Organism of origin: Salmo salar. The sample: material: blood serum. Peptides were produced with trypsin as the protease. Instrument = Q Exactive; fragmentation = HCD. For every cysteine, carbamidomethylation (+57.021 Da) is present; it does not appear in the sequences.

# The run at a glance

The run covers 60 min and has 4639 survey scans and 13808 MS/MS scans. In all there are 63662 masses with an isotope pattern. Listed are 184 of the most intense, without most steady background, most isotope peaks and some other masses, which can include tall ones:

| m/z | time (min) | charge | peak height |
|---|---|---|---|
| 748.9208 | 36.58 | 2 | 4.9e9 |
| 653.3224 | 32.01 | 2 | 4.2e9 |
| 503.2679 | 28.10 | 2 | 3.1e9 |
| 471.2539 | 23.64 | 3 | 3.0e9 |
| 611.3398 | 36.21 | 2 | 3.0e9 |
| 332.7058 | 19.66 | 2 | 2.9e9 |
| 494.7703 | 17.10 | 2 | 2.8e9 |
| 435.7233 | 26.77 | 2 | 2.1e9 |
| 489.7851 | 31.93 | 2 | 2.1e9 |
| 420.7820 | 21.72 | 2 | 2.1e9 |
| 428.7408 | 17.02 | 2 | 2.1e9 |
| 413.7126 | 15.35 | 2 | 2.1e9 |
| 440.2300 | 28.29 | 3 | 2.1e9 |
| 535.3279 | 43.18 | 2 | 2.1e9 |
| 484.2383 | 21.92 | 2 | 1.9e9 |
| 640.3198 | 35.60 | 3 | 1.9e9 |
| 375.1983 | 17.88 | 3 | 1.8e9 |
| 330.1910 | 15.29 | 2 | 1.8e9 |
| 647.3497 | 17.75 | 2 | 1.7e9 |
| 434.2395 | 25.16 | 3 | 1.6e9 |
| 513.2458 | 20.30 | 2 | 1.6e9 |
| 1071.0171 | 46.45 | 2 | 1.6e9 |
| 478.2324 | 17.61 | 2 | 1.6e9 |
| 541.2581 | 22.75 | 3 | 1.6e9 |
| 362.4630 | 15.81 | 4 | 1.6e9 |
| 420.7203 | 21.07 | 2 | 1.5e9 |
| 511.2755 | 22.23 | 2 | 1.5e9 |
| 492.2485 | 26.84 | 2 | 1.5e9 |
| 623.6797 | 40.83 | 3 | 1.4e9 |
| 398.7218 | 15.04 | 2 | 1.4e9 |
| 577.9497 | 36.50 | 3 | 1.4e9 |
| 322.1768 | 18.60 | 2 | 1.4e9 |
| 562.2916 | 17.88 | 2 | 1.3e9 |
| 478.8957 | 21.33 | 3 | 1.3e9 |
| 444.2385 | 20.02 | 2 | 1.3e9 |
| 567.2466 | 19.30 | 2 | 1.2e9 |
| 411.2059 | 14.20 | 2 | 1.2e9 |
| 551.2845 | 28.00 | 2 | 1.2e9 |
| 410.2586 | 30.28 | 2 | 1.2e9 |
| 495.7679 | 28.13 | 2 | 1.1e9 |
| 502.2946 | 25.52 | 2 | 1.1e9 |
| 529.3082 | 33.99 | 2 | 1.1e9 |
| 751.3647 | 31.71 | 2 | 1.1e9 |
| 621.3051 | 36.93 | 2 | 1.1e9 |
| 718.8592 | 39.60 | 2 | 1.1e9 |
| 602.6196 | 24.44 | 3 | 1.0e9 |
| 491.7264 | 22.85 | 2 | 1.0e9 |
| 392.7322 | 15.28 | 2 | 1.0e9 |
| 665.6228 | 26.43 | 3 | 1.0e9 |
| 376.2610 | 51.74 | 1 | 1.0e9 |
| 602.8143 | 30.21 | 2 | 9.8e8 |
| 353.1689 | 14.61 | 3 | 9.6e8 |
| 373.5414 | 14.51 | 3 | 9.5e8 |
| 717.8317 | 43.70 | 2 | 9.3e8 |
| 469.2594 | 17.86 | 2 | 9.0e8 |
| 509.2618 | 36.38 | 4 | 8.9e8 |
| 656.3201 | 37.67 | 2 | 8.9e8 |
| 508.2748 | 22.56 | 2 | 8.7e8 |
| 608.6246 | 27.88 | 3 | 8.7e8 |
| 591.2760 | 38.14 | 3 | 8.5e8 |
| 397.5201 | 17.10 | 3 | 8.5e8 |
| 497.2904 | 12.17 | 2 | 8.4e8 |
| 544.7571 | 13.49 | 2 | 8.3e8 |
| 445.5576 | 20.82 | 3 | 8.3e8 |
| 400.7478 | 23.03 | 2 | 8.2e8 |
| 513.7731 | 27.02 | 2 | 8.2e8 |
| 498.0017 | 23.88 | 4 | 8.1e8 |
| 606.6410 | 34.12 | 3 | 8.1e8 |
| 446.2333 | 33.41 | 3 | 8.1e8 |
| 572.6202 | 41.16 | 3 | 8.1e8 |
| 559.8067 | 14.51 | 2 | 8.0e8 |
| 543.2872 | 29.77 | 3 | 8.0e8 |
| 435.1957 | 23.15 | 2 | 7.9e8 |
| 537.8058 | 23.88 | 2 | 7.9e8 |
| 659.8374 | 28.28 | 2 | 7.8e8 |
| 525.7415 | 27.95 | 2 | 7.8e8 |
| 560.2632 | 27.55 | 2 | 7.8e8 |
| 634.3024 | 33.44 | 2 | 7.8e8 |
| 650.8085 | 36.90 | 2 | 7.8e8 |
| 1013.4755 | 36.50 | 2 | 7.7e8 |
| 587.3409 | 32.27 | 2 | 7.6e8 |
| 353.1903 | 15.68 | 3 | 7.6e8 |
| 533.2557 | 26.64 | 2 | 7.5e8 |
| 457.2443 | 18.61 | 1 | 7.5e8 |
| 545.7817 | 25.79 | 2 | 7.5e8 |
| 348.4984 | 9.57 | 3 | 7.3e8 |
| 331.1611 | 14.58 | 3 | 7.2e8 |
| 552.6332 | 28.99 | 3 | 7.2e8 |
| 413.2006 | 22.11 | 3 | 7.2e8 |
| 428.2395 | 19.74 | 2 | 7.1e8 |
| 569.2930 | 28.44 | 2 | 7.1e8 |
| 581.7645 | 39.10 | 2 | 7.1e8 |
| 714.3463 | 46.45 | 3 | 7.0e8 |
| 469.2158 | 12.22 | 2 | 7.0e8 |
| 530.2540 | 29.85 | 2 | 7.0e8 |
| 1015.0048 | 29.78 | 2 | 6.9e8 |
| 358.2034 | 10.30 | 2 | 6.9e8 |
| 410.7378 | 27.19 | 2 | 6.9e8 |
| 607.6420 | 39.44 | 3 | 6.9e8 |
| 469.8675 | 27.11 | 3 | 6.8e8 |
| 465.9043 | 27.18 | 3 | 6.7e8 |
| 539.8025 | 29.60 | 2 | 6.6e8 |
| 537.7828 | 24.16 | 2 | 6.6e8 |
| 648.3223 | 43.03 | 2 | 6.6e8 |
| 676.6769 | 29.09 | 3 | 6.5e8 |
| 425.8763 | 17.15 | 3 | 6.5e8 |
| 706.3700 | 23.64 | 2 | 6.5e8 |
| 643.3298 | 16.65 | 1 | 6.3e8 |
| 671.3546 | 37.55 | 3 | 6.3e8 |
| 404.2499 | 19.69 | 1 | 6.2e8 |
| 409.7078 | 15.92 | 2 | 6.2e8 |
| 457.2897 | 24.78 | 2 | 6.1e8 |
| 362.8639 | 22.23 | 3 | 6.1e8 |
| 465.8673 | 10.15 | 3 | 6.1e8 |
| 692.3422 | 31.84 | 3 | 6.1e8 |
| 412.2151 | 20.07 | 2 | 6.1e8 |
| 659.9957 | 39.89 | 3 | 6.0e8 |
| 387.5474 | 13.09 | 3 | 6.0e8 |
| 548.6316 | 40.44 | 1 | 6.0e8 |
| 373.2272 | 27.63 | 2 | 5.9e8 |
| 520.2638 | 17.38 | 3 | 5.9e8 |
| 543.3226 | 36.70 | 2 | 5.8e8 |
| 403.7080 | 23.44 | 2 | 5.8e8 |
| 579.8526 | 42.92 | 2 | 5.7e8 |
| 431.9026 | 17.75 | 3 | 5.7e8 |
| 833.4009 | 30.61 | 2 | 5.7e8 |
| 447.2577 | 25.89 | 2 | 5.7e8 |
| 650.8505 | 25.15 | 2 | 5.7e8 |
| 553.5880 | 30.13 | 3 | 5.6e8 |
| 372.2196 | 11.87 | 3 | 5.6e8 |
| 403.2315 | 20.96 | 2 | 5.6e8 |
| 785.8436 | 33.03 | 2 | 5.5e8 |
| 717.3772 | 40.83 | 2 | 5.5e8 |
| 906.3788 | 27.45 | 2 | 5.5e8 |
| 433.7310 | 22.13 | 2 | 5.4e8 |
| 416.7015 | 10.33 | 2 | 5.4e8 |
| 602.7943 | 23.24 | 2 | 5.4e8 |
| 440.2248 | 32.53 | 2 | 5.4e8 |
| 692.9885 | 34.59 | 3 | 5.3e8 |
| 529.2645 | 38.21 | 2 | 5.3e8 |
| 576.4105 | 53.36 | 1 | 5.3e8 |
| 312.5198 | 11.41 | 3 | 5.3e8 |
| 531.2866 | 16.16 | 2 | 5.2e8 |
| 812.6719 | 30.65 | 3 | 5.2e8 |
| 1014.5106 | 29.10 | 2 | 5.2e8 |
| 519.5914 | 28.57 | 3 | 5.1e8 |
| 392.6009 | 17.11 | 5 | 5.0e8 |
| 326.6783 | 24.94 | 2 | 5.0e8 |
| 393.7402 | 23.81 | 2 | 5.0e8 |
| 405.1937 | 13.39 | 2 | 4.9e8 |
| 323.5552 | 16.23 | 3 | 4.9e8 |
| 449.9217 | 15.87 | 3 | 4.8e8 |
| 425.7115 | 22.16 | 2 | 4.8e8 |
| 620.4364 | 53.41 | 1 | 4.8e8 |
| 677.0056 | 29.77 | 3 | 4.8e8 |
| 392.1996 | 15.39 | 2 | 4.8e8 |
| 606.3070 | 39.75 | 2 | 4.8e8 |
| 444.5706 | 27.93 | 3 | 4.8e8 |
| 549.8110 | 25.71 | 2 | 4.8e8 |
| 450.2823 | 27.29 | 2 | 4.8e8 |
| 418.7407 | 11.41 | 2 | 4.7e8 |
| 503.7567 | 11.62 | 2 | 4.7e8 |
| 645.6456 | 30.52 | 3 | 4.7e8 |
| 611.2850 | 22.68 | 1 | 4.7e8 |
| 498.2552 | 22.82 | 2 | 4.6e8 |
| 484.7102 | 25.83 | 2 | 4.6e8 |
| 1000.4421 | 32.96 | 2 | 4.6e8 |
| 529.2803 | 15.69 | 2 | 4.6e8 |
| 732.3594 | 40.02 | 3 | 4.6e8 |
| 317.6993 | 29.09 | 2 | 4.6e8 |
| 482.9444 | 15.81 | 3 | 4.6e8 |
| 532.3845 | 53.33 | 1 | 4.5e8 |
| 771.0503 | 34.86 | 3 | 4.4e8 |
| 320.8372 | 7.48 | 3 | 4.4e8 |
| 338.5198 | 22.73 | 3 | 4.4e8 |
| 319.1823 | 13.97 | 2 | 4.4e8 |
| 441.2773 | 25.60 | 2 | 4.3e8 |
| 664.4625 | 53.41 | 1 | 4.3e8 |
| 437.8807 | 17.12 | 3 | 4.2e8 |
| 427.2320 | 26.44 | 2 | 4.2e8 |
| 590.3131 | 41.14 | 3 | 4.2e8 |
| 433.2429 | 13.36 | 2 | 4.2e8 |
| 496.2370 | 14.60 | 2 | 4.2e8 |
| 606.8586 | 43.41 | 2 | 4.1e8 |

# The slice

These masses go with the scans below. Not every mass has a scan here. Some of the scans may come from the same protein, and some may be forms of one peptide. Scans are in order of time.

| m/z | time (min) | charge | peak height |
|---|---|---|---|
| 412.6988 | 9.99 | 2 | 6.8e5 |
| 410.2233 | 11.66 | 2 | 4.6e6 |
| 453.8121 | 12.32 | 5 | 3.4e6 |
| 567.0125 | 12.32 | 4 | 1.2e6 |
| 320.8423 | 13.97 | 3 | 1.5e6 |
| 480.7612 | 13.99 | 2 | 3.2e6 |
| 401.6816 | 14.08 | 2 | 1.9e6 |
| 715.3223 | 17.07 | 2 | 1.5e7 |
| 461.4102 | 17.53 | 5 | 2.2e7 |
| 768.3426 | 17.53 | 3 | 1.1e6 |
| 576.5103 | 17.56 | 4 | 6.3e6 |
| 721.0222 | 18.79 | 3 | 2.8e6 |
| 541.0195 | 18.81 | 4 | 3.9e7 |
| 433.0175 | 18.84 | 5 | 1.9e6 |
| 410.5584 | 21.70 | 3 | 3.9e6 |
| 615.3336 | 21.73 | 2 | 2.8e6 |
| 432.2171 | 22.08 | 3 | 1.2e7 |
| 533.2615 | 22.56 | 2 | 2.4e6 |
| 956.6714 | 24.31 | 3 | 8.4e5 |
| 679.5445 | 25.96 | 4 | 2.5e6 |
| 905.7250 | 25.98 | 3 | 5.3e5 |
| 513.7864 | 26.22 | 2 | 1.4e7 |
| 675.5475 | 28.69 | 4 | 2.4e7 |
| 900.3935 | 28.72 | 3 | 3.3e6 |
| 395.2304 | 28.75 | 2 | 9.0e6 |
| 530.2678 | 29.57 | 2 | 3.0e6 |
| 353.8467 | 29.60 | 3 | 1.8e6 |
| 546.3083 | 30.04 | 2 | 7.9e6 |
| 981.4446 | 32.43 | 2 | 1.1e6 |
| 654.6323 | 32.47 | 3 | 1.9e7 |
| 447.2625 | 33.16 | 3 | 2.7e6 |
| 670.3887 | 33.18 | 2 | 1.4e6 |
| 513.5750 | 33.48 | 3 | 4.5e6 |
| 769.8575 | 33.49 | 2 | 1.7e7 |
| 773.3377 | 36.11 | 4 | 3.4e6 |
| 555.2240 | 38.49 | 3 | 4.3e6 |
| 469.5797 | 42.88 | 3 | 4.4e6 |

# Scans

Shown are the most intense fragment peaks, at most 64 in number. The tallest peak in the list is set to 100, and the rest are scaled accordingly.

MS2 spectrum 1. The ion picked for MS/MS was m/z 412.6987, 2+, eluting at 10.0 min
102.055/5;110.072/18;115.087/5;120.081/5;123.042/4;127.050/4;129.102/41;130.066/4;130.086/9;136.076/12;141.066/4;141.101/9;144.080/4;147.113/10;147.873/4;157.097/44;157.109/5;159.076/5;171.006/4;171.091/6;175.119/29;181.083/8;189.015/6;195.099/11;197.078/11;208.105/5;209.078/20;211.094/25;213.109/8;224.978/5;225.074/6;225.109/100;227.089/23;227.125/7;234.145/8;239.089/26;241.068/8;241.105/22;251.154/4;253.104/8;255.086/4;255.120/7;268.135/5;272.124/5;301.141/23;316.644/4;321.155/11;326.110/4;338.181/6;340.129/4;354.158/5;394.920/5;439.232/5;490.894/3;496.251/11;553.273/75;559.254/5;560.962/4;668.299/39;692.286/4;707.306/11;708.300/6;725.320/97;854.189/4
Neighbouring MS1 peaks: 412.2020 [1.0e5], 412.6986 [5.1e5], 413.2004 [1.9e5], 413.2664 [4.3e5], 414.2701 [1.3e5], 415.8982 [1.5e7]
Fragment ions: 175.12 (y1); 338.18 (y2); 439.23 (y3); 496.25 (y4); 553.27 (y5); 668.30 (y6); 725.32 (y7); 157.10 (b2); 272.12 (b3); 157.11 (y1-H2O); 321.16 (y2-NH3); 268.14 (y5-H2O(2+)); 707.31 (y7-H2O); 708.30 (y7-NH3); 354.16 (y7-H2O(2+)); 129.10 (a2); 141.07 (internal-GT-H2O); 159.08 (internal-GT); 136.08 (imm. Y)
Likeliest peptide: VGN(deam)GGTYR, probability 99%

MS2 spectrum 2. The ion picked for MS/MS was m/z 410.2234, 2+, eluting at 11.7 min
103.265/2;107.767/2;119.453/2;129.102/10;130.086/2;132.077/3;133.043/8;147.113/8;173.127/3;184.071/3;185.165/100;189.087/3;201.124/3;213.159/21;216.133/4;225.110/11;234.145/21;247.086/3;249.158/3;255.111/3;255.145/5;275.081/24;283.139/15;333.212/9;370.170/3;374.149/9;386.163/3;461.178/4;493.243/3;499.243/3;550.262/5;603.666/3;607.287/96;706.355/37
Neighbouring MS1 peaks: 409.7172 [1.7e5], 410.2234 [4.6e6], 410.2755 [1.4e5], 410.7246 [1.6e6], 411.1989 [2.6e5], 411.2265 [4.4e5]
Fragment ions: 147.11 (y1); 234.15 (y2); 333.21 (y3); 493.24 (y4); 550.26 (y5); 607.29 (y6); 706.36 (y7); 213.16 (b2); 129.10 (y1-H2O); 130.09 (y1-NH3); 216.13 (y2-H2O); 185.17 (a2); 275.08 (internal-GGC); 374.15 (internal-VGGC); 133.04 (imm. C(cam))
Likeliest peptide: IVGGCVSK, probability 99%

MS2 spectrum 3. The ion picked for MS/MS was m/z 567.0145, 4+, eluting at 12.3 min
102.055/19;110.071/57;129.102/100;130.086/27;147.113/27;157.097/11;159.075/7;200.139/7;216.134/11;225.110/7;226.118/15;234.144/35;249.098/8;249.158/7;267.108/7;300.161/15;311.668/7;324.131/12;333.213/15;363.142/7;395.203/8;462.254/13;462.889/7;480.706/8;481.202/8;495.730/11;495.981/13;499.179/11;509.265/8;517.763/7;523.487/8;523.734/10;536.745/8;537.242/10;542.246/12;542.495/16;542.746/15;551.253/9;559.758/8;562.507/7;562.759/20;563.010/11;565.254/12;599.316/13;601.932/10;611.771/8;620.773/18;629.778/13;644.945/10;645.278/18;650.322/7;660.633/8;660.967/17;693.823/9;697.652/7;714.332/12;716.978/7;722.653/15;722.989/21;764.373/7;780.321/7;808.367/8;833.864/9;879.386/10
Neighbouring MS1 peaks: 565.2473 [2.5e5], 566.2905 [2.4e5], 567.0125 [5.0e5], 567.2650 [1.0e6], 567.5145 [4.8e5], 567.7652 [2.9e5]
Fragment ions: 147.11 (y1); 234.14 (y2); 333.21 (y3); 462.25 (y4); 599.32 (y5); 300.16 (y5(2+)); 714.33 (y6); 536.75 (y9(2+)); 565.25 (y10(2+)); 629.78 (y11(2+)); 693.82 (y12(2+)); 462.89 (y12(3+)); 808.37 (y14(2+)); 660.63 (y17(3+)); 722.65 (y19(3+)); 542.25 (y19(4+)); 157.10 (b2); 537.24 (b5); 650.32 (b6); 764.37 (b7); 879.39 (b8); 833.86 (b15(2+)); 601.93 (b16(3+)); 644.95 (b17(3+)); 130.09 (y1-NH3); 216.13 (y2-H2O); 620.77 (y11-H2O(2+)); 495.73 (b9-NH3(2+)); 559.76 (b10-H2O(2+)); 129.10 (a2); 562.51 (precursor-H2O(4+)); 562.76 (precursor-NH3(4+)); 159.08 (internal-GT); 249.10 (internal-EH-H2O); 267.11 (internal-EH); 324.13 (internal-GEH); 481.20 (internal-DHEV); 102.06 (imm. E); 110.07 (imm. H); 542.50 (y19(4+) 13C); 542.75 (y19(4+) 13C2); 563.01 (precursor-NH3(4+) 13C); 645.28 (b17(3+) 13C); 660.97 (y17(3+) 13C); 722.99 (y19(3+) 13C)
Likeliest peptide: VGEHNINDKEGTEQDHEVSK, probability 99%

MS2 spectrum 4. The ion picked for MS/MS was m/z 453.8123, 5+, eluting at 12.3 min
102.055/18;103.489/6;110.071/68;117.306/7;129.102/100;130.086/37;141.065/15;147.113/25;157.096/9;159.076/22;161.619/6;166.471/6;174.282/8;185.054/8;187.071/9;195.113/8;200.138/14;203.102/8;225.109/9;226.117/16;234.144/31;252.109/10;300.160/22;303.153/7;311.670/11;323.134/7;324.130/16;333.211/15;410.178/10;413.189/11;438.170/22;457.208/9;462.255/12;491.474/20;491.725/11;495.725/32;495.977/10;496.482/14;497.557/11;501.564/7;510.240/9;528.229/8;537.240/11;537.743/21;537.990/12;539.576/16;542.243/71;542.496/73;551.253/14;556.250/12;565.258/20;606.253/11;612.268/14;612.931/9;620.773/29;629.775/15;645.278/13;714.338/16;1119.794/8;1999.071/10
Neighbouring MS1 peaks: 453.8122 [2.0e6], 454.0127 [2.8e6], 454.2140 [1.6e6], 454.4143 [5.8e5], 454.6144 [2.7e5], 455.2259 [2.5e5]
Same neutral mass as scan 3, at another charge and at about the same time. Shared peaks include scan 3's y1, y2, y3, y4, y5(2+), y6, y10(2+) and y11(2+).
Fragment ions: 147.11 (y1); 234.14 (y2); 333.21 (y3); 462.26 (y4); 300.16 (y5(2+)); 714.34 (y6); 565.26 (y10(2+)); 629.78 (y11(2+)); 157.10 (b2); 537.24 (b5); 556.25 (b15(3+)); 130.09 (y1-NH3); 413.19 (y7-NH3(2+)); 528.23 (y9-NH3(2+)); 620.77 (y11-H2O(2+)); 129.10 (a2); 141.07 (internal-GT-H2O); 159.08 (internal-GT); 187.07 (internal-GE); 252.11 (internal-HN); 324.13 (internal-GEH); 438.17 (internal-GEHN); 102.06 (imm. E); 110.07 (imm. H)
Likeliest peptide: VGEHNINDKEGTEQDHEVSK, probability 99%

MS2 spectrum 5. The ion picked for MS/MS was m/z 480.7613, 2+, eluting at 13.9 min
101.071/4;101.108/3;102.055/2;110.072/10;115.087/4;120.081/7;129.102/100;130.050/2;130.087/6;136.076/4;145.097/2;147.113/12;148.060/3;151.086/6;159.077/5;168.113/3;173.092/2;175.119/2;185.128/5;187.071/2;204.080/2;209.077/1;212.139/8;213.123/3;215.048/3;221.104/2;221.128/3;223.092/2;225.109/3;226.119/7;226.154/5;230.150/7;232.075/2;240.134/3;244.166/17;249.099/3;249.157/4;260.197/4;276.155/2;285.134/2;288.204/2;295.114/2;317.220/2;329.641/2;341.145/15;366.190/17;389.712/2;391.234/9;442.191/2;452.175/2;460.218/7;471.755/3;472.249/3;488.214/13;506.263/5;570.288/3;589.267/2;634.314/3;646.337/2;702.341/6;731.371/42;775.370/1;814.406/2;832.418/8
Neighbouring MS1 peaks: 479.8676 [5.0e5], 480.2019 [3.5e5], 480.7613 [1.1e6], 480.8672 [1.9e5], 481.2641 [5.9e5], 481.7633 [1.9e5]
Fragment ions: 147.11 (y1); 244.17 (y2); 391.23 (y3); 506.26 (y4); 634.31 (y5); 731.37 (y6); 366.19 (y6(2+)); 832.42 (y7); 230.15 (b2); 570.29 (b5); 814.41 (b7); 129.10 (y1-H2O); 130.09 (y1-NH3); 226.15 (y2-H2O); 212.14 (b2-H2O); 213.12 (b2-NH3); 101.11 (a1); 471.76 (precursor-H2O(2+)); 472.25 (precursor-NH3(2+)); 341.15 (internal-PQD); 442.19 (internal-TPQD); 488.21 (internal-PQDF); 101.07 (imm. Q); 120.08 (imm. F)
Likeliest peptide: KTPQDFPK, probability 99%

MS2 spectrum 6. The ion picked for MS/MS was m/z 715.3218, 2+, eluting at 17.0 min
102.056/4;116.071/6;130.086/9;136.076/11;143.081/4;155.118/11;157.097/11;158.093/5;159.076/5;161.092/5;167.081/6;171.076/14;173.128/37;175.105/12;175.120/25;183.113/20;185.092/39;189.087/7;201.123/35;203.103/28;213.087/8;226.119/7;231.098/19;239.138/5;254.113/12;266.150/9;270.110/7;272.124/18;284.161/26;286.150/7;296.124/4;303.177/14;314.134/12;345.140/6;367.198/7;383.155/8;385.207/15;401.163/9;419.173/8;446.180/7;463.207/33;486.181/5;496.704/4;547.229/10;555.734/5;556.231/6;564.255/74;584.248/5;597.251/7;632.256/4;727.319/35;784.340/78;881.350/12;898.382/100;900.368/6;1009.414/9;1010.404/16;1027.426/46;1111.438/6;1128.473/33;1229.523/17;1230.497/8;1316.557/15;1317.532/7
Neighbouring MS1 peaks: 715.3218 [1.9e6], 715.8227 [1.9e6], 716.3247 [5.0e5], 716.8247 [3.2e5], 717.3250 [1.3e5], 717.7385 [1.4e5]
Fragment ions: 175.12 (y1); 303.18 (y2); 463.21 (y3); 564.26 (y4); 727.32 (y5); 784.34 (y6); 898.38 (y7); 1027.43 (y8); 1128.47 (y9); 1229.52 (y10); 1316.56 (y11); 201.12 (b2); 158.09 (y1-NH3); 286.15 (y2-NH3); 446.18 (y3-NH3); 547.23 (y4-NH3); 881.35 (y7-NH3); 1009.41 (y8-H2O); 1010.40 (y8-NH3); 1111.44 (y9-NH3); 555.73 (y9-H2O(2+)); 556.23 (y9-NH3(2+)); 183.11 (b2-H2O); 284.16 (b3-H2O); 385.21 (b4-H2O); 173.13 (a2); 161.09 (internal-ST-CO); 171.08 (internal-ST-H2O); 185.09 (internal-TT-H2O); 189.09 (internal-ST); 203.10 (internal-TT); 213.09 (internal-TE-H2O); 231.10 (internal-TE); 345.14 (internal-TEN); 419.17 (internal-STTE); 102.06 (imm. E); 136.08 (imm. Y)
Likeliest peptide: ISTTENGYTCQR, probability 99%

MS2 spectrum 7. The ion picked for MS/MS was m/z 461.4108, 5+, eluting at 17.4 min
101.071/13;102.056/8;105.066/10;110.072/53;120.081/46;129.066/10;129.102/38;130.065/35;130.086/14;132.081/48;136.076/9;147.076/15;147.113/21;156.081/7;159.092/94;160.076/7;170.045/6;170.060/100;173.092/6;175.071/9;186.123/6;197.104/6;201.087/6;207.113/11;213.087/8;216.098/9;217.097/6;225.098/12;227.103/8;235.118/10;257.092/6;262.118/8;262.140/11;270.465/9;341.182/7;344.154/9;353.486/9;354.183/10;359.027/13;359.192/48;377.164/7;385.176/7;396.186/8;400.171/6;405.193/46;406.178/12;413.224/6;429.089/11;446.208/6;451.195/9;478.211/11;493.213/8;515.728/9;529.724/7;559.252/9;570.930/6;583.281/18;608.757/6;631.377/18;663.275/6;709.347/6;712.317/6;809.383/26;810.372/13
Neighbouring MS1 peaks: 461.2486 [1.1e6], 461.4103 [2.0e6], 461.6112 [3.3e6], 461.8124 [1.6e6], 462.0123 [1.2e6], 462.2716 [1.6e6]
Fragment ions: 147.11 (y1); 262.14 (y2); 359.19 (y3); 583.28 (y5); 712.32 (y6); 809.38 (y7); 405.19 (y7(2+)); 270.47 (y7(3+)); 129.10 (y1-H2O); 130.09 (y1-NH3); 341.18 (y3-H2O); 396.19 (y7-H2O(2+)); 529.72 (b9-NH3(2+)); 608.76 (b11-NH3(2+)); 147.08 (internal-SS-CO); 175.07 (internal-SS); 197.10 (internal-SH-CO); 213.09 (internal-PD); 216.10 (internal-SQ); 225.10 (internal-SH); 227.10 (internal-PE); 235.12 (internal-PH); 262.12 (internal-FN); 451.20 (internal-PESH); 663.28 (internal-PESHPD); 101.07 (imm. Q); 102.06 (imm. E); 110.07 (imm. H); 120.08 (imm. F); 159.09 (imm. W)
Likeliest peptide: WSSQSPHQHASFNPESHPDK, probability 90%

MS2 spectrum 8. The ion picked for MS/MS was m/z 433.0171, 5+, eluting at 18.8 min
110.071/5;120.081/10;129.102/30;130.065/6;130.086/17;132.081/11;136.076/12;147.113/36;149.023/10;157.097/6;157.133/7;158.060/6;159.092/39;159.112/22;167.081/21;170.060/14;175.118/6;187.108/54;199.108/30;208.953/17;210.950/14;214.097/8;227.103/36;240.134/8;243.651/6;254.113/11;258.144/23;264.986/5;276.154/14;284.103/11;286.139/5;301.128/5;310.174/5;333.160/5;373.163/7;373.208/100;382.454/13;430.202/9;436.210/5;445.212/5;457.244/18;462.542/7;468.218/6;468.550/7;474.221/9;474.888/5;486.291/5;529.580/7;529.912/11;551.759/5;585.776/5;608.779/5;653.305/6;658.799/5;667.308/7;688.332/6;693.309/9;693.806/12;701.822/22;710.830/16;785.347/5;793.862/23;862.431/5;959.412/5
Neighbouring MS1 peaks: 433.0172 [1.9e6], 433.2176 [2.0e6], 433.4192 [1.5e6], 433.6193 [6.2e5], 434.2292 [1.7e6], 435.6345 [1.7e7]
Fragment ions: 147.11 (y1); 276.15 (y2); 373.21 (y3); 187.11 (y3(2+)); 486.29 (y4); 243.65 (y4(2+)); 301.13 (b2); 862.43 (b7); 585.78 (b10(2+)); 667.31 (b11(2+)); 445.21 (b11(3+)); 710.83 (b12(2+)); 474.22 (b12(3+)); 129.10 (y1-H2O); 130.09 (y1-NH3); 258.14 (y2-H2O); 284.10 (b2-NH3); 658.80 (b11-NH3(2+)); 701.82 (b12-H2O(2+)); 793.86 (b14-H2O(2+)); 199.11 (internal-PE-CO); 227.10 (internal-PE); 110.07 (imm. H); 136.08 (imm. Y); 159.09 (imm. W)
Likeliest peptide: WNAQKPHNHGYSPSALPEK, probability 99%

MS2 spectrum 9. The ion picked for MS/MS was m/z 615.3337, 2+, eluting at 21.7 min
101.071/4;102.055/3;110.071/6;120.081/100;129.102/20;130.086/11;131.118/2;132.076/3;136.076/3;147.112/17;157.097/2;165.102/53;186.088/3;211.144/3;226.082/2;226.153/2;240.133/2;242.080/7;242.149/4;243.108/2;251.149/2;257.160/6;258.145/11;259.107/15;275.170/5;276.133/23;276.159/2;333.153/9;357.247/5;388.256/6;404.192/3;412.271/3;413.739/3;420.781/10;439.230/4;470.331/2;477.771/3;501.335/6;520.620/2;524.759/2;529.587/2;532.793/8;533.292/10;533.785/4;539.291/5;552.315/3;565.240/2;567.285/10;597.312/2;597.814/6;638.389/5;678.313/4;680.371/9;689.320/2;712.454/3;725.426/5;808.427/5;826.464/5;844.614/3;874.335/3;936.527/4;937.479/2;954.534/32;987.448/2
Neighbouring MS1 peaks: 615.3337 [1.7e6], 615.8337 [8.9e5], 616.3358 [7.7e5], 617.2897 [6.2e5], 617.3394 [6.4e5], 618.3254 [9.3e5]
Fragment ions: 147.11 (y1); 275.17 (y2); 388.26 (y3); 501.34 (y4); 638.39 (y5); 725.43 (y6); 826.46 (y7); 413.74 (y7(2+)); 954.53 (y9); 477.77 (y9(2+)); 276.13 (b2); 333.15 (b3); 404.19 (b4); 129.10 (y1-H2O); 130.09 (y1-NH3); 257.16 (y2-H2O); 258.15 (y2-NH3); 936.53 (y9-H2O); 532.79 (y10-H2O(2+)); 533.29 (y10-NH3(2+)); 259.11 (b2-NH3); 937.48 (b9-H2O); 186.09 (internal-QG); 242.15 (internal-LQ); 251.15 (internal-HL); 439.23 (internal-TSHL); 101.07 (imm. Q); 110.07 (imm. H); 120.08 (imm. F)
Likeliest peptide: FQGATSHLLQK, probability 99%

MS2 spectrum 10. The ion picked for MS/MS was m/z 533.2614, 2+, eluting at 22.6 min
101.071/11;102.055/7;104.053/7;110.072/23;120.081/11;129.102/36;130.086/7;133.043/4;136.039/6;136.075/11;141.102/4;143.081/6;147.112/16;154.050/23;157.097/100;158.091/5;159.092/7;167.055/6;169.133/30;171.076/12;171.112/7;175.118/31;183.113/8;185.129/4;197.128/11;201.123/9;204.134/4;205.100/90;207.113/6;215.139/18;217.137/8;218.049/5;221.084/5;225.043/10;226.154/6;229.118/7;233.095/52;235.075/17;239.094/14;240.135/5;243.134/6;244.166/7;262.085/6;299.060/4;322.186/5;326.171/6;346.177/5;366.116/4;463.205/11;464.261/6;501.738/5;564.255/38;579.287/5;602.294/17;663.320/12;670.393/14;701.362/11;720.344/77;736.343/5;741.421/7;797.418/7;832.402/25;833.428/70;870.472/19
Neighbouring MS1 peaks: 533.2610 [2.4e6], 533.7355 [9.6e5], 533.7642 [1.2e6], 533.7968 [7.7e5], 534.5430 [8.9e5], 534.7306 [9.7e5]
Fragment ions: 175.12 (y1); 463.21 (y3); 564.26 (y4); 663.32 (y5); 720.34 (y6); 833.43 (y7); 233.10 (b2); 346.18 (b3); 158.09 (y1-NH3); 205.10 (a2); 101.07 (imm. Q); 104.05 (imm. M); 133.04 (imm. C(cam))
Likeliest peptide: TMLGVTCQR, probability 99%

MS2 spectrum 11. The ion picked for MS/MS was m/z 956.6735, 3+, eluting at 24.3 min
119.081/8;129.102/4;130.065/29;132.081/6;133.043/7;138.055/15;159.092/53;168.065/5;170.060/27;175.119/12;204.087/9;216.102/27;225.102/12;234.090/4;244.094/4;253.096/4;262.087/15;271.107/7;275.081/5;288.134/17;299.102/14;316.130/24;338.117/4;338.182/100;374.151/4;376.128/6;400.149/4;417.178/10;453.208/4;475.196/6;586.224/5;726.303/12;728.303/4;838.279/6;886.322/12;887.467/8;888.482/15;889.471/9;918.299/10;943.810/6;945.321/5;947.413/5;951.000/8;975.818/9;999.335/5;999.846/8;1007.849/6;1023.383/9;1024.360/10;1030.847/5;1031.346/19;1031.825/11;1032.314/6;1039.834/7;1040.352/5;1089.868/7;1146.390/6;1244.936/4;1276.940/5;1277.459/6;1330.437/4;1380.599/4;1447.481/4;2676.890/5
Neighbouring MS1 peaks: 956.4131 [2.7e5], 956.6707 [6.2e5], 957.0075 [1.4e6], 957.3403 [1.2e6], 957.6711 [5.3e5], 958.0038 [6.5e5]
Fragment ions: 175.12 (y1); 338.18 (y2); 453.21 (y3); 726.30 (y6); 886.32 (y7); 1023.38 (y8); 1330.44 (y10); 838.28 (y13(2+)); 918.30 (y14(2+)); 975.82 (y15(2+)); 1039.83 (y16(2+)); 1146.39 (y18(2+)); 1276.94 (y20(2+)); 316.13 (b2); 417.18 (b3); 1007.85 (y16-CH4SO(2+)); 1030.85 (y16-H2O(2+)); 1031.35 (y16-NH3(2+)); 1244.94 (y20-CH4SO(2+)); 2676.89 (b21-NH3); 288.13 (a2); 951.00 (precursor-NH3(3+)); 234.09 (internal-TC-CO); 262.09 (internal-TC); 275.08 (internal-CN); 376.13 (internal-TCN); 475.20 (internal-TCNV); 133.04 (imm. C(cam)); 159.09 (imm. W)
Likeliest peptide: WETCNVQDCSEECM(ox)HCSGEDYR, probability 99%

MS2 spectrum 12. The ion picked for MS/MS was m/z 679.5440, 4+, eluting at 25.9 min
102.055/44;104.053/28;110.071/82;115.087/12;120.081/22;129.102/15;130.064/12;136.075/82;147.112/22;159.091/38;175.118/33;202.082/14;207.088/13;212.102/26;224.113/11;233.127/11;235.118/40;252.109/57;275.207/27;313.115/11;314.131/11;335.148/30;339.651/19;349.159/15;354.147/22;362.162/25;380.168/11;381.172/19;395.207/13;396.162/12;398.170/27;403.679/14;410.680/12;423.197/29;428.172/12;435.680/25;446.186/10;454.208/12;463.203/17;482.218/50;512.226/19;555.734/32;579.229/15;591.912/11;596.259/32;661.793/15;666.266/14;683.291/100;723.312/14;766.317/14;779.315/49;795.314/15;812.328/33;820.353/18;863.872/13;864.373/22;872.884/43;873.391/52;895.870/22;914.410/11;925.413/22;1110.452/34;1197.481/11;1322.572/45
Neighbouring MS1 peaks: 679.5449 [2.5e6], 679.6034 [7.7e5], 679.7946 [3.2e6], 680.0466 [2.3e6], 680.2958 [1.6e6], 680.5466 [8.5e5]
Fragment ions: 175.12 (y1); 335.15 (y2); 482.22 (y3); 596.26 (y4); 683.29 (y5); 812.33 (y6); 925.41 (y7); 1322.57 (y11); 661.79 (y11(2+)); 872.88 (y15(2+)); 512.23 (b4); 723.31 (b6); 362.16 (b6(2+)); 435.68 (b7(2+)); 895.87 (b16(2+)); 579.23 (y4-NH3); 666.27 (y5-NH3); 795.31 (y6-NH3); 454.21 (y7-H2O(2+)); 863.87 (y15-H2O(2+)); 864.37 (y15-NH3(2+)); 914.41 (y16-H2O(2+)); 380.17 (b3-H2O); 233.13 (a2); 202.08 (internal-SN); 212.10 (internal-NP); 224.11 (internal-HN-CO); 235.12 (internal-PH); 252.11 (internal-HN); 349.16 (internal-PHN); 423.20 (internal-PSTH); 463.20 (internal-HNPN); 102.06 (imm. E); 104.05 (imm. M); 110.07 (imm. H); 120.08 (imm. F); 136.08 (imm. Y); 873.39 (y15(2+) 13C)
Likeliest peptide: YPHNPNM(ox)TPSTHPNADLESNFCR, probability 99%

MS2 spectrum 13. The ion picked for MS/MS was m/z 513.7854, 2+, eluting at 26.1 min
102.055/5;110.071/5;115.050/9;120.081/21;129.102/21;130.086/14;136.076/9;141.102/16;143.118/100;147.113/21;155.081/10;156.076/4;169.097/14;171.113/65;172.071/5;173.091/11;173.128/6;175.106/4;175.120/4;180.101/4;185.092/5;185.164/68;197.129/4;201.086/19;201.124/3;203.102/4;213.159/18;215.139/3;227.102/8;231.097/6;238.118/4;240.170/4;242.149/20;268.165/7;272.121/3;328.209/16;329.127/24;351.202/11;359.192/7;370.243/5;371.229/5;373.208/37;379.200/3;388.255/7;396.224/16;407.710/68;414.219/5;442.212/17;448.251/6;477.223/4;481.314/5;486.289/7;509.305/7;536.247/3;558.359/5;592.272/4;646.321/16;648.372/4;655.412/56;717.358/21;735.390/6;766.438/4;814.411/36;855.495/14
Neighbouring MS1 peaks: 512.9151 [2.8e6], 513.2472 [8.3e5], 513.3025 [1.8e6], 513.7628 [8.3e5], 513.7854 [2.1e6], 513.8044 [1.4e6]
Fragment ions: 147.11 (y1); 373.21 (y3); 486.29 (y4); 646.32 (y5); 717.36 (y6); 814.41 (y7); 407.71 (y7(2+)); 213.16 (b2); 129.10 (y1-H2O); 130.09 (y1-NH3); 185.16 (a2); 329.13 (internal-PAC); 442.21 (internal-LPAC); 102.06 (imm. E)
Likeliest peptide: VLPACLPEK, probability 99%

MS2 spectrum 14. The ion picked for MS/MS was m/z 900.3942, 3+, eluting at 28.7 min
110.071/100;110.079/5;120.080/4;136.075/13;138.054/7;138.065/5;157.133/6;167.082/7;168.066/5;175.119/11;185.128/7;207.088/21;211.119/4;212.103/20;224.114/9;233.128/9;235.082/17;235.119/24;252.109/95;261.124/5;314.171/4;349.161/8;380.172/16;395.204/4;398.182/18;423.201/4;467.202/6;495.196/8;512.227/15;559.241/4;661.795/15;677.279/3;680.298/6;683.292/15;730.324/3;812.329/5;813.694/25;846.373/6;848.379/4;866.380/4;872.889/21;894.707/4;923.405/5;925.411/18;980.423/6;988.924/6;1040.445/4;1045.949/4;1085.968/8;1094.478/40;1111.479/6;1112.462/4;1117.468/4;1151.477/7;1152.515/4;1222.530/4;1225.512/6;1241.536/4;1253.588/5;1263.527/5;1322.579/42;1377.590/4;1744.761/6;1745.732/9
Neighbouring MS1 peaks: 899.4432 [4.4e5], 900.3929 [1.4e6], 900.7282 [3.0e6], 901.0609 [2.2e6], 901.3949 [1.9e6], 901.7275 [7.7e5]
Against scan 12, the neutral mass is about 15.99 Da lighter. Shared peaks include that scan's b4, y1, y5, y6, y7, y11, y11(2+) and y15(2+).
Fragment ions: 175.12 (y1); 683.29 (y5); 812.33 (y6); 925.41 (y7); 1040.45 (y8); 1111.48 (y9); 1225.51 (y10); 1322.58 (y11); 661.80 (y11(2+)); 730.32 (y12(2+)); 1744.76 (y15); 872.89 (y15(2+)); 923.41 (y16(2+)); 988.92 (y17(2+)); 1045.95 (y18(2+)); 1094.48 (y19(2+)); 813.69 (y21(3+)); 261.12 (b2); 398.18 (b3); 512.23 (b4); 1377.59 (b12); 980.42 (y17-NH3(2+)); 1085.97 (y19-NH3(2+)); 380.17 (b3-H2O); 495.20 (b4-NH3); 1222.53 (b11-H2O); 680.30 (b12-H2O(2+)); 233.13 (a2); 894.71 (precursor-NH3(3+)); 212.10 (internal-NP); 224.11 (internal-HN-CO); 235.12 (internal-PH); 252.11 (internal-HN); 349.16 (internal-PHN); 423.20 (internal-PSTH); 110.07 (imm. H); 120.08 (imm. F); 136.08 (imm. Y)
Likeliest peptide: YPHNPNMTPSTHPNADLESNFCR, probability 99%

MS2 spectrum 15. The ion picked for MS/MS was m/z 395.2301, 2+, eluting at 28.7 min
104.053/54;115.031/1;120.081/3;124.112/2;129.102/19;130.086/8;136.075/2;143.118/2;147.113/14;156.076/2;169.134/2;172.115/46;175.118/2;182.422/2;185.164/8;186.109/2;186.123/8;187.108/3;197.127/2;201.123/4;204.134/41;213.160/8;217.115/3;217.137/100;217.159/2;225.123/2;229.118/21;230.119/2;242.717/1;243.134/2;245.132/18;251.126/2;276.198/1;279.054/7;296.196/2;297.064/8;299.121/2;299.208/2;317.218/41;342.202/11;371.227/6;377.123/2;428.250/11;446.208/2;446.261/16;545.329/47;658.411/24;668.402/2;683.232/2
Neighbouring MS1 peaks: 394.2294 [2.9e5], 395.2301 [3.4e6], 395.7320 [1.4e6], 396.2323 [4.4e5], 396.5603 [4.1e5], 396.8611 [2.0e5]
Fragment ions: 147.11 (y1); 204.13 (y2); 317.22 (y3); 446.26 (y4); 545.33 (y5); 658.41 (y6); 245.13 (b2); 129.10 (y1-H2O); 130.09 (y1-NH3); 186.12 (y2-H2O); 187.11 (y2-NH3); 299.21 (y3-H2O); 428.25 (y4-H2O); 217.14 (a2); 185.16 (internal-LV-CO); 201.12 (internal-VE-CO); 213.16 (internal-LV); 225.12 (internal-EL-H2O); 229.12 (internal-VE); 243.13 (internal-EL); 342.20 (internal-LVE); 104.05 (imm. M)
Likeliest peptide: MLVELGK, probability 99%

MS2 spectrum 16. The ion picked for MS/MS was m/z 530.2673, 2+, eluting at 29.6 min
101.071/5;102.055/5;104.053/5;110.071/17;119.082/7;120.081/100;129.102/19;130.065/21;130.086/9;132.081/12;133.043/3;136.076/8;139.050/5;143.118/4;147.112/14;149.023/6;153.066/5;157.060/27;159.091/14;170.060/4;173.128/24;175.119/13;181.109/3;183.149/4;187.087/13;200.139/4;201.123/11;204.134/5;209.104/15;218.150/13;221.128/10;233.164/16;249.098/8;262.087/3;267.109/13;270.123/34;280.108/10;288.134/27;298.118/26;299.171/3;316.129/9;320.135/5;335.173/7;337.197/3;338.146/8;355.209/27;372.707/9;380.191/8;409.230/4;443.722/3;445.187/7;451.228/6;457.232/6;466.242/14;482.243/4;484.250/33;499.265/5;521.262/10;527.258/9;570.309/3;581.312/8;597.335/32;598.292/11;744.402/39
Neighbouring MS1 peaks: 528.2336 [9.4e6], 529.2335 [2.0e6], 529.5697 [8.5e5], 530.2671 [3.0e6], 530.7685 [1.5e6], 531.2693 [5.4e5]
Fragment ions: 147.11 (y1); 218.15 (y2); 355.21 (y3); 484.25 (y4); 597.34 (y5); 299.17 (y5(2+)); 744.40 (y6); 372.71 (y6(2+)); 316.13 (b2); 129.10 (y1-H2O); 130.09 (y1-NH3); 200.14 (y2-H2O); 201.12 (y2-NH3); 337.20 (y3-H2O); 466.24 (y4-H2O); 457.23 (y7-NH3(2+)); 298.12 (b2-H2O); 445.19 (b3-H2O); 102.06 (a1); 288.13 (a2); 521.26 (precursor-H2O(2+)); 181.11 (internal-HA-CO); 209.10 (internal-HA); 249.10 (internal-EH-H2O); 267.11 (internal-EH); 320.14 (internal-EHA-H2O); 338.15 (internal-EHA); 380.19 (internal-IEH); 451.23 (internal-IEHA); 527.26 (internal-FIEH); 110.07 (imm. H); 120.08 (imm. F); 159.09 (imm. W)
Likeliest peptide: EWFIEHAK, probability 99%

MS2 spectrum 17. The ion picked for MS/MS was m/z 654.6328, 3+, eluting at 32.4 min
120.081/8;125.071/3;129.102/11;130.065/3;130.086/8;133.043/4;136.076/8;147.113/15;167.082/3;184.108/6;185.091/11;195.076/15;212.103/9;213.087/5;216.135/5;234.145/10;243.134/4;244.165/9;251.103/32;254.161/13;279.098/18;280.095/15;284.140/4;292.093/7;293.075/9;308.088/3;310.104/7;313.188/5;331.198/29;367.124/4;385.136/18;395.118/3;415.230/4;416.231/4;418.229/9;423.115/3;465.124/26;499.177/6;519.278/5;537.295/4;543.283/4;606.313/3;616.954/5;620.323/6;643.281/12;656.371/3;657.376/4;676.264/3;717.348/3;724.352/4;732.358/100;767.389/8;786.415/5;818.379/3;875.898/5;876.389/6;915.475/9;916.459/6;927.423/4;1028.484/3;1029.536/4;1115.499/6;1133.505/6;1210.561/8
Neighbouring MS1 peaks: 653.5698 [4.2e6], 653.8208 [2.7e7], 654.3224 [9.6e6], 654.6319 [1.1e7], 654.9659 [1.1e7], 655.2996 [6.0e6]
Fragment ions: 147.11 (y1); 234.15 (y2); 331.20 (y3); 418.23 (y4); 519.28 (y5); 620.32 (y6); 767.39 (y7); 927.42 (y8); 1210.56 (y10); 732.36 (y12(2+)); 818.38 (y14(2+)); 875.90 (y15(2+)); 212.10 (b2); 499.18 (b5); 129.10 (y1-H2O); 130.09 (y1-NH3); 216.14 (y2-H2O); 313.19 (y3-H2O); 195.08 (b2-NH3); 310.10 (b3-NH3); 367.12 (b4-NH3); 184.11 (a2); 167.08 (internal-SP-H2O); 185.09 (internal-SP); 213.09 (internal-PD); 254.16 (internal-PR); 284.14 (internal-PW); 385.14 (internal-PDGD); 537.30 (internal-PRPW); 120.08 (imm. F); 133.04 (imm. C(cam))
Likeliest peptide: NPDGDPRPWCFTTSPSK, probability 99%

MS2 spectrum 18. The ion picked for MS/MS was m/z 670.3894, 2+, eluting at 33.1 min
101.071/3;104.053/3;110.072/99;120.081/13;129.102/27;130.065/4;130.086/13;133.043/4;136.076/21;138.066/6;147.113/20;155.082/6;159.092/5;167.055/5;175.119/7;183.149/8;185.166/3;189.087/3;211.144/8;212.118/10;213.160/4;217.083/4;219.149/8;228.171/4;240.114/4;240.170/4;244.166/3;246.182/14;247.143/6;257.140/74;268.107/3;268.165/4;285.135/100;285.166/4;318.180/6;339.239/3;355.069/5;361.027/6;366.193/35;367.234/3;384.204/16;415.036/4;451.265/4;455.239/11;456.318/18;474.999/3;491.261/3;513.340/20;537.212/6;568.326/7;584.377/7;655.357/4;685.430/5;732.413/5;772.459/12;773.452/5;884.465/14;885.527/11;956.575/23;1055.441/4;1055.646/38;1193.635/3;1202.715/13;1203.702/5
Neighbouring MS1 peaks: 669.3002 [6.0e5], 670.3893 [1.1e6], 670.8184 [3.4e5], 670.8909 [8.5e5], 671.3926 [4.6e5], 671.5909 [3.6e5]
Fragment ions: 147.11 (y1); 246.18 (y2); 456.32 (y4); 513.34 (y5); 584.38 (y6); 685.43 (y7); 772.46 (y8); 956.58 (y10); 1055.65 (y11); 1202.72 (y12); 285.14 (b2); 384.20 (b3); 455.24 (b4); 568.33 (b5); 655.36 (b6); 884.47 (b9); 491.26 (b10(2+)); 129.10 (y1-H2O); 130.09 (y1-NH3); 228.17 (y2-H2O); 366.19 (b3-H2O); 257.14 (a2); 155.08 (internal-GP); 183.15 (internal-PL-CO); 185.17 (internal-LV-CO); 189.09 (internal-ST); 211.14 (internal-PL); 213.16 (internal-LV); 219.15 (internal-FV-CO); 247.14 (internal-FV); 268.17 (internal-GPL); 318.18 (internal-FVA); 367.23 (internal-GPLV); 110.07 (imm. H); 120.08 (imm. F)
Likeliest peptide: HFVALSTAGPLVK, probability 99%

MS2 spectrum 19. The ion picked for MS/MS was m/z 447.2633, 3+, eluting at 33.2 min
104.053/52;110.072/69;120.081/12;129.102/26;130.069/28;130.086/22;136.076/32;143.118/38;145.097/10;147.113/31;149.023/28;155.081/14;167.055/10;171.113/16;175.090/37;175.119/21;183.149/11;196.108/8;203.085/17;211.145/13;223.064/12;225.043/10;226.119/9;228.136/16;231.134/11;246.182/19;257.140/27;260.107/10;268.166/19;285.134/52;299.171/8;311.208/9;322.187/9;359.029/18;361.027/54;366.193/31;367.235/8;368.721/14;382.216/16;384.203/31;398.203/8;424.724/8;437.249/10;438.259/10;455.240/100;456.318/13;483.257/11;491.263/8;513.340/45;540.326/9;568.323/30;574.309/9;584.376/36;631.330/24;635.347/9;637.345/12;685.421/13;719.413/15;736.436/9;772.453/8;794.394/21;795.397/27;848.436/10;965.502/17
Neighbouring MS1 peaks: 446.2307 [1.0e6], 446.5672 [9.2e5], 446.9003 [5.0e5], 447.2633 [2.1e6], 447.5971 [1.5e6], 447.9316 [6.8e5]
The same neutral mass as scan 18, at another charge and at about the same time. Recurring here: that scan's b10(2+), y1, y2, y4, y5, y6, y7 and y8.
Fragment ions: 147.11 (y1); 246.18 (y2); 456.32 (y4); 513.34 (y5); 584.38 (y6); 685.42 (y7); 772.45 (y8); 285.13 (b2); 384.20 (b3); 455.24 (b4); 568.32 (b5); 491.26 (b10(2+)); 129.10 (y1-H2O); 130.09 (y1-NH3); 366.19 (b3-H2O); 637.35 (b6-H2O); 257.14 (a2); 540.33 (a5); 143.12 (internal-VA-CO); 155.08 (internal-GP); 171.11 (internal-VA); 183.15 (internal-PL-CO); 211.15 (internal-PL); 226.12 (internal-AGP); 268.17 (internal-GPL); 367.24 (internal-GPLV); 110.07 (imm. H); 120.08 (imm. F)
Likeliest peptide: HFVALSTAGPLVK, probability 99%

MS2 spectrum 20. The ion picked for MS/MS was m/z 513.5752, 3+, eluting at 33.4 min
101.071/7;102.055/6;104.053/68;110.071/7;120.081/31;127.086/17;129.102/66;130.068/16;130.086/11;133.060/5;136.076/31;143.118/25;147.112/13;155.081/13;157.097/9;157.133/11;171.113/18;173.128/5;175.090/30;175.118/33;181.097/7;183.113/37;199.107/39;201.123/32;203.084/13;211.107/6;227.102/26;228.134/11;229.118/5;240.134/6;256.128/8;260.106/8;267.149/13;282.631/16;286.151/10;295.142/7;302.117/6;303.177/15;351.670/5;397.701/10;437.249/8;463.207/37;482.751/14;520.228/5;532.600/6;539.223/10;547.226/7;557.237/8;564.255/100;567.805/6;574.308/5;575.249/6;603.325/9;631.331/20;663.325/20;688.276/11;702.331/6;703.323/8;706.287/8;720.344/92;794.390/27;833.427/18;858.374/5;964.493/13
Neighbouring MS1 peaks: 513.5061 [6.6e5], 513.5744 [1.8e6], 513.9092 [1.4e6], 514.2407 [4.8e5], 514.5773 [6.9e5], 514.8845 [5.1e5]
Against scan 10, the neutral mass is about 473.20 Da heavier. Recurring here: that scan's y1, y3, y4, y5, y6 and y7. Moved by the same mass: scan 10's b2 to 706.29 (b7 here).
Fragment ions: 175.12 (y1); 303.18 (y2); 463.21 (y3); 564.26 (y4); 282.63 (y4(2+)); 663.33 (y5); 720.34 (y6); 833.43 (y7); 155.08 (b2); 256.13 (b3); 575.25 (b6); 706.29 (b7); 286.15 (y2-NH3); 547.23 (y4-NH3); 702.33 (y6-H2O); 703.32 (y6-NH3); 351.67 (y6-H2O(2+)); 557.24 (b6-H2O); 688.28 (b7-H2O); 127.09 (a2); 228.13 (a3); 129.10 (internal-GV-CO); 143.12 (internal-LG-CO); 157.10 (internal-GV); 171.11 (internal-LG); 173.13 (internal-VT-CO); 181.10 (internal-PT-H2O); 183.11 (internal-VT-H2O); 199.11 (internal-PT); 201.12 (internal-VT); 101.07 (imm. Q); 104.05 (imm. M)
Likeliest peptide: GPTSMTMLGVTCQR, probability 99%

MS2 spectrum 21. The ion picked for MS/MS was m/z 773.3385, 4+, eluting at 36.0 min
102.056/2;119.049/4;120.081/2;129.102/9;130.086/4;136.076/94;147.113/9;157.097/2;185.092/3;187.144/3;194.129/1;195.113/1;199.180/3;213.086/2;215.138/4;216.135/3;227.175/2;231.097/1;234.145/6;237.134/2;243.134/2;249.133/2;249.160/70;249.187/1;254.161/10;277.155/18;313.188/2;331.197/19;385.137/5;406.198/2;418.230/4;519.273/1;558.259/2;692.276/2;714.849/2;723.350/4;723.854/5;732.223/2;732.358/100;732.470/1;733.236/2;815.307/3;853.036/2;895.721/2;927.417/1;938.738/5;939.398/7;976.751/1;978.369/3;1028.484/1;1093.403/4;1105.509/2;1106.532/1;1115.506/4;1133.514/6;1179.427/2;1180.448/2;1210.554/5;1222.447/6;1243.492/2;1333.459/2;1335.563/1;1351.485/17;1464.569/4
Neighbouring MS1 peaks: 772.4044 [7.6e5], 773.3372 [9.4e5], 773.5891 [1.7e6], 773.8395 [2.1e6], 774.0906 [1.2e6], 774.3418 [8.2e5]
Compared with scan 17, this peptide measures about 1128.45 Da heavier. Recurring here: scan 17's y1, y2, y3, y4, y5, y8, y10 and y12(2+).
Fragment ions: 147.11 (y1); 234.15 (y2); 331.20 (y3); 418.23 (y4); 519.27 (y5); 927.42 (y8); 1210.55 (y10); 732.36 (y12(2+)); 895.72 (y22(3+)); 938.74 (y23(3+)); 277.16 (b2); 406.20 (b3); 1243.49 (b9); 129.10 (y1-H2O); 130.09 (y1-NH3); 216.14 (y2-H2O); 313.19 (y3-H2O); 157.10 (y3-H2O(2+)); 723.35 (y12-H2O(2+)); 723.85 (y12-NH3(2+)); 249.16 (a2); 185.09 (internal-SP); 213.09 (internal-PD); 215.14 (internal-LE-CO); 243.13 (internal-LE); 254.16 (internal-PR); 385.14 (internal-PDGD); 102.06 (imm. E); 120.08 (imm. F); 136.08 (imm. Y)
Likeliest peptide: YLEEDYCRNPDGDPRPWCFTTSPSK, probability 90%

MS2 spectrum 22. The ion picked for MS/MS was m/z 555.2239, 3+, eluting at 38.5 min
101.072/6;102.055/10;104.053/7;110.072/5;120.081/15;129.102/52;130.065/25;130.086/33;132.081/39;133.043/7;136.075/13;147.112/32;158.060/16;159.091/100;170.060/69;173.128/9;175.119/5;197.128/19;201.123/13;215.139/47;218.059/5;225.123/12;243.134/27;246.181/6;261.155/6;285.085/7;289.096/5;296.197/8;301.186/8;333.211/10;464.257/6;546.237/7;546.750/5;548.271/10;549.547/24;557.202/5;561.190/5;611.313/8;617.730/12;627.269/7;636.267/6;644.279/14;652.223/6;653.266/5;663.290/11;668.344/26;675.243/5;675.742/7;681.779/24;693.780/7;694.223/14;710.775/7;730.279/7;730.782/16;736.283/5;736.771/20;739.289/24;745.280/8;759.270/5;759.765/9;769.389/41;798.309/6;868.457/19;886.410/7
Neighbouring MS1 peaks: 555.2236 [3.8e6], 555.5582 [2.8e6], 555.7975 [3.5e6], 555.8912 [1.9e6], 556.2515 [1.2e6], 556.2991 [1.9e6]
Fragment ions: 147.11 (y1); 798.31 (y7); 681.78 (y11(2+)); 739.29 (y12(2+)); 129.10 (y1-H2O); 130.09 (y1-NH3); 730.28 (y12-H2O(2+)); 730.78 (y12-NH3(2+)); 549.55 (precursor-NH3(3+)); 289.10 (internal-CAG); 101.07 (imm. Q); 133.04 (imm. C(cam)); 136.08 (imm. Y); 159.09 (imm. W)
Likeliest peptide: WDYCQIPDCAGLK + a calcium ion in place of two protons (+37.947 Da) (site open), probability 40%

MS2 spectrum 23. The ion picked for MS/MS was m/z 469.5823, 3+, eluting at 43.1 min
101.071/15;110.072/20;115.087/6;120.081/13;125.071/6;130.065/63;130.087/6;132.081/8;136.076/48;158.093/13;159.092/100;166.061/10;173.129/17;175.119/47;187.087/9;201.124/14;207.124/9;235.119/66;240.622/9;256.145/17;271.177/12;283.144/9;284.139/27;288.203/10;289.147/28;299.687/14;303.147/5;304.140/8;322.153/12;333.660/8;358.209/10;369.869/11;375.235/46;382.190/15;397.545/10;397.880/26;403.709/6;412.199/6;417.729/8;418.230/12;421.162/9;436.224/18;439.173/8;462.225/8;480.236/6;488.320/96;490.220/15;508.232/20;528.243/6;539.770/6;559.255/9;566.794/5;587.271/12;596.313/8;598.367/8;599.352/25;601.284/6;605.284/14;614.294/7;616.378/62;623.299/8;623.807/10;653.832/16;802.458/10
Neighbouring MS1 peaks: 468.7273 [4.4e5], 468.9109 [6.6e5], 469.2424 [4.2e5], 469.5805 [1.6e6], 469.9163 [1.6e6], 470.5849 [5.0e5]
Fragment ions: 175.12 (y1); 288.20 (y2); 375.24 (y3); 488.32 (y4); 616.38 (y5); 802.46 (y6); 235.12 (b2); 322.15 (b3); 508.23 (b4); 605.28 (b5); 303.15 (b5(2+)); 158.09 (y1-NH3); 271.18 (y2-NH3); 358.21 (y3-NH3); 598.37 (y5-H2O); 599.35 (y5-NH3); 299.69 (y5-H2O(2+)); 304.14 (b3-H2O); 490.22 (b4-H2O); 587.27 (b5-H2O); 207.12 (a2); 480.24 (a4); 173.13 (internal-IS-CO); 201.12 (internal-IS); 256.15 (internal-WP-CO); 284.14 (internal-WP); 412.20 (internal-PWQ); 101.07 (imm. Q); 110.07 (imm. H); 159.09 (imm. W)
Likeliest peptide: PHSWPWQISLR, probability 99%

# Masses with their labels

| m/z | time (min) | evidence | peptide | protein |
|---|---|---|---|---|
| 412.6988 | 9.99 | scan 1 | VGN(deam)GGTYR | plg |
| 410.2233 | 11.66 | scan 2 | IVGGCVSK | plg |
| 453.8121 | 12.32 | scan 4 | VGEHNINDKEGTEQDHEVSK | f9a |
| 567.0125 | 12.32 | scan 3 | VGEHNINDKEGTEQDHEVSK | f9a |
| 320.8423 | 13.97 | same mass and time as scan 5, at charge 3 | KTPQDFPK | plg |
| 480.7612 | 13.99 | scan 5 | KTPQDFPK | plg |
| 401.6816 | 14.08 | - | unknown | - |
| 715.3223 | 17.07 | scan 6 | ISTTENGYTCQR | plg |
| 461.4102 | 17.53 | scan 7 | WSSQSPHQHASFNPESHPDK | plg |
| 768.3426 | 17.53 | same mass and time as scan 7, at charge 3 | WSSQSPHQHASFNPESHPDK | plg |
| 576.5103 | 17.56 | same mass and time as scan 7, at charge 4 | WSSQSPHQHASFNPESHPDK | plg |
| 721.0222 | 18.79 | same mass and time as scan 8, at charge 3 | WNAQKPHNHGYSPSALPEK | plg |
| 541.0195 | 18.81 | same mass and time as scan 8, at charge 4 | WNAQKPHNHGYSPSALPEK | plg |
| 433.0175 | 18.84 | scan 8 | WNAQKPHNHGYSPSALPEK | plg |
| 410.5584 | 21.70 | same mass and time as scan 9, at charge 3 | FQGATSHLLQK | f9a |
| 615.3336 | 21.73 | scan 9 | FQGATSHLLQK | f9a |
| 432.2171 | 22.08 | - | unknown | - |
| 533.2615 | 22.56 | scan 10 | TMLGVTCQR | plg |
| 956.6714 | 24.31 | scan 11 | WETCNVQDCSEECM(ox)HCSGEDYR | plg |
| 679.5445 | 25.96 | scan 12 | YPHNPNM(ox)TPSTHPNADLESNFCR | plg |
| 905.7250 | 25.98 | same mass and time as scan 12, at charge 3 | YPHNPNM(ox)TPSTHPNADLESNFCR | plg |
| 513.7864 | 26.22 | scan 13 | VLPACLPEK | plg |
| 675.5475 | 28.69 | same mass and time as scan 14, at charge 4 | YPHNPNMTPSTHPNADLESNFCR | plg |
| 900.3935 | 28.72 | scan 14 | YPHNPNMTPSTHPNADLESNFCR | plg |
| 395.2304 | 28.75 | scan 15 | MLVELGK | Glucose-6-phosphate isomerase (A0A1S3PV75) |
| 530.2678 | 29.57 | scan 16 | EWFIEHAK | Glucose-6-phosphate isomerase (A0A1S3PV75) |
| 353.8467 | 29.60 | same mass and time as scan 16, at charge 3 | EWFIEHAK | Glucose-6-phosphate isomerase (A0A1S3PV75) |
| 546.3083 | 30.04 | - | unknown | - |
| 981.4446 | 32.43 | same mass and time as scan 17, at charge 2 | NPDGDPRPWCFTTSPSK | plg |
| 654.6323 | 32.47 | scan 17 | NPDGDPRPWCFTTSPSK | plg |
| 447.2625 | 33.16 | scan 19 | HFVALSTAGPLVK | Glucose-6-phosphate isomerase (A0A1S3PV75) |
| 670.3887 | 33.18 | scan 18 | HFVALSTAGPLVK | Glucose-6-phosphate isomerase (A0A1S3PV75) |
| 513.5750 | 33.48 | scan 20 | GPTSMTMLGVTCQR | plg |
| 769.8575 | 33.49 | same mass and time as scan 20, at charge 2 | GPTSMTMLGVTCQR | plg |
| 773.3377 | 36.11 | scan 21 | YLEEDYCRNPDGDPRPWCFTTSPSK | plg |
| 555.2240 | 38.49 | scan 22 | WDYCQIPDCAGLK plus a calcium ion in place of two protons (+37.947 Da), site not determined (only a guess) | plg, if the peptide is right |
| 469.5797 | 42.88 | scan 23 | PHSWPWQISLR | plg |

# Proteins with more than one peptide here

- Scans 1, 2, 5, 6, 7, 8, 10, 11, 12, 13, 14, 17, 20, 21 and 23: 14 peptides of Plasminogen (plg, A0A1S3S8H0). These scans cover residues 130-152, 172-193, 196-251, 403-410, 479-520, 575-593 and 675-683 of its 805 residues. Scan 22 may belong here too.
- Scans 3, 4 and 9: 2 peptides of Coagulation factor IX (f9a, A0A1S3STQ4). These scans cover residues 303-322 and 386-396 of its 496 residues.
- Scans 15, 16, 18 and 19: 3 peptides of Glucose-6-phosphate isomerase (LOC106587569, A0A1S3PV75). These scans cover residues 66-72, 226-233 and 241-253 of its 553 residues.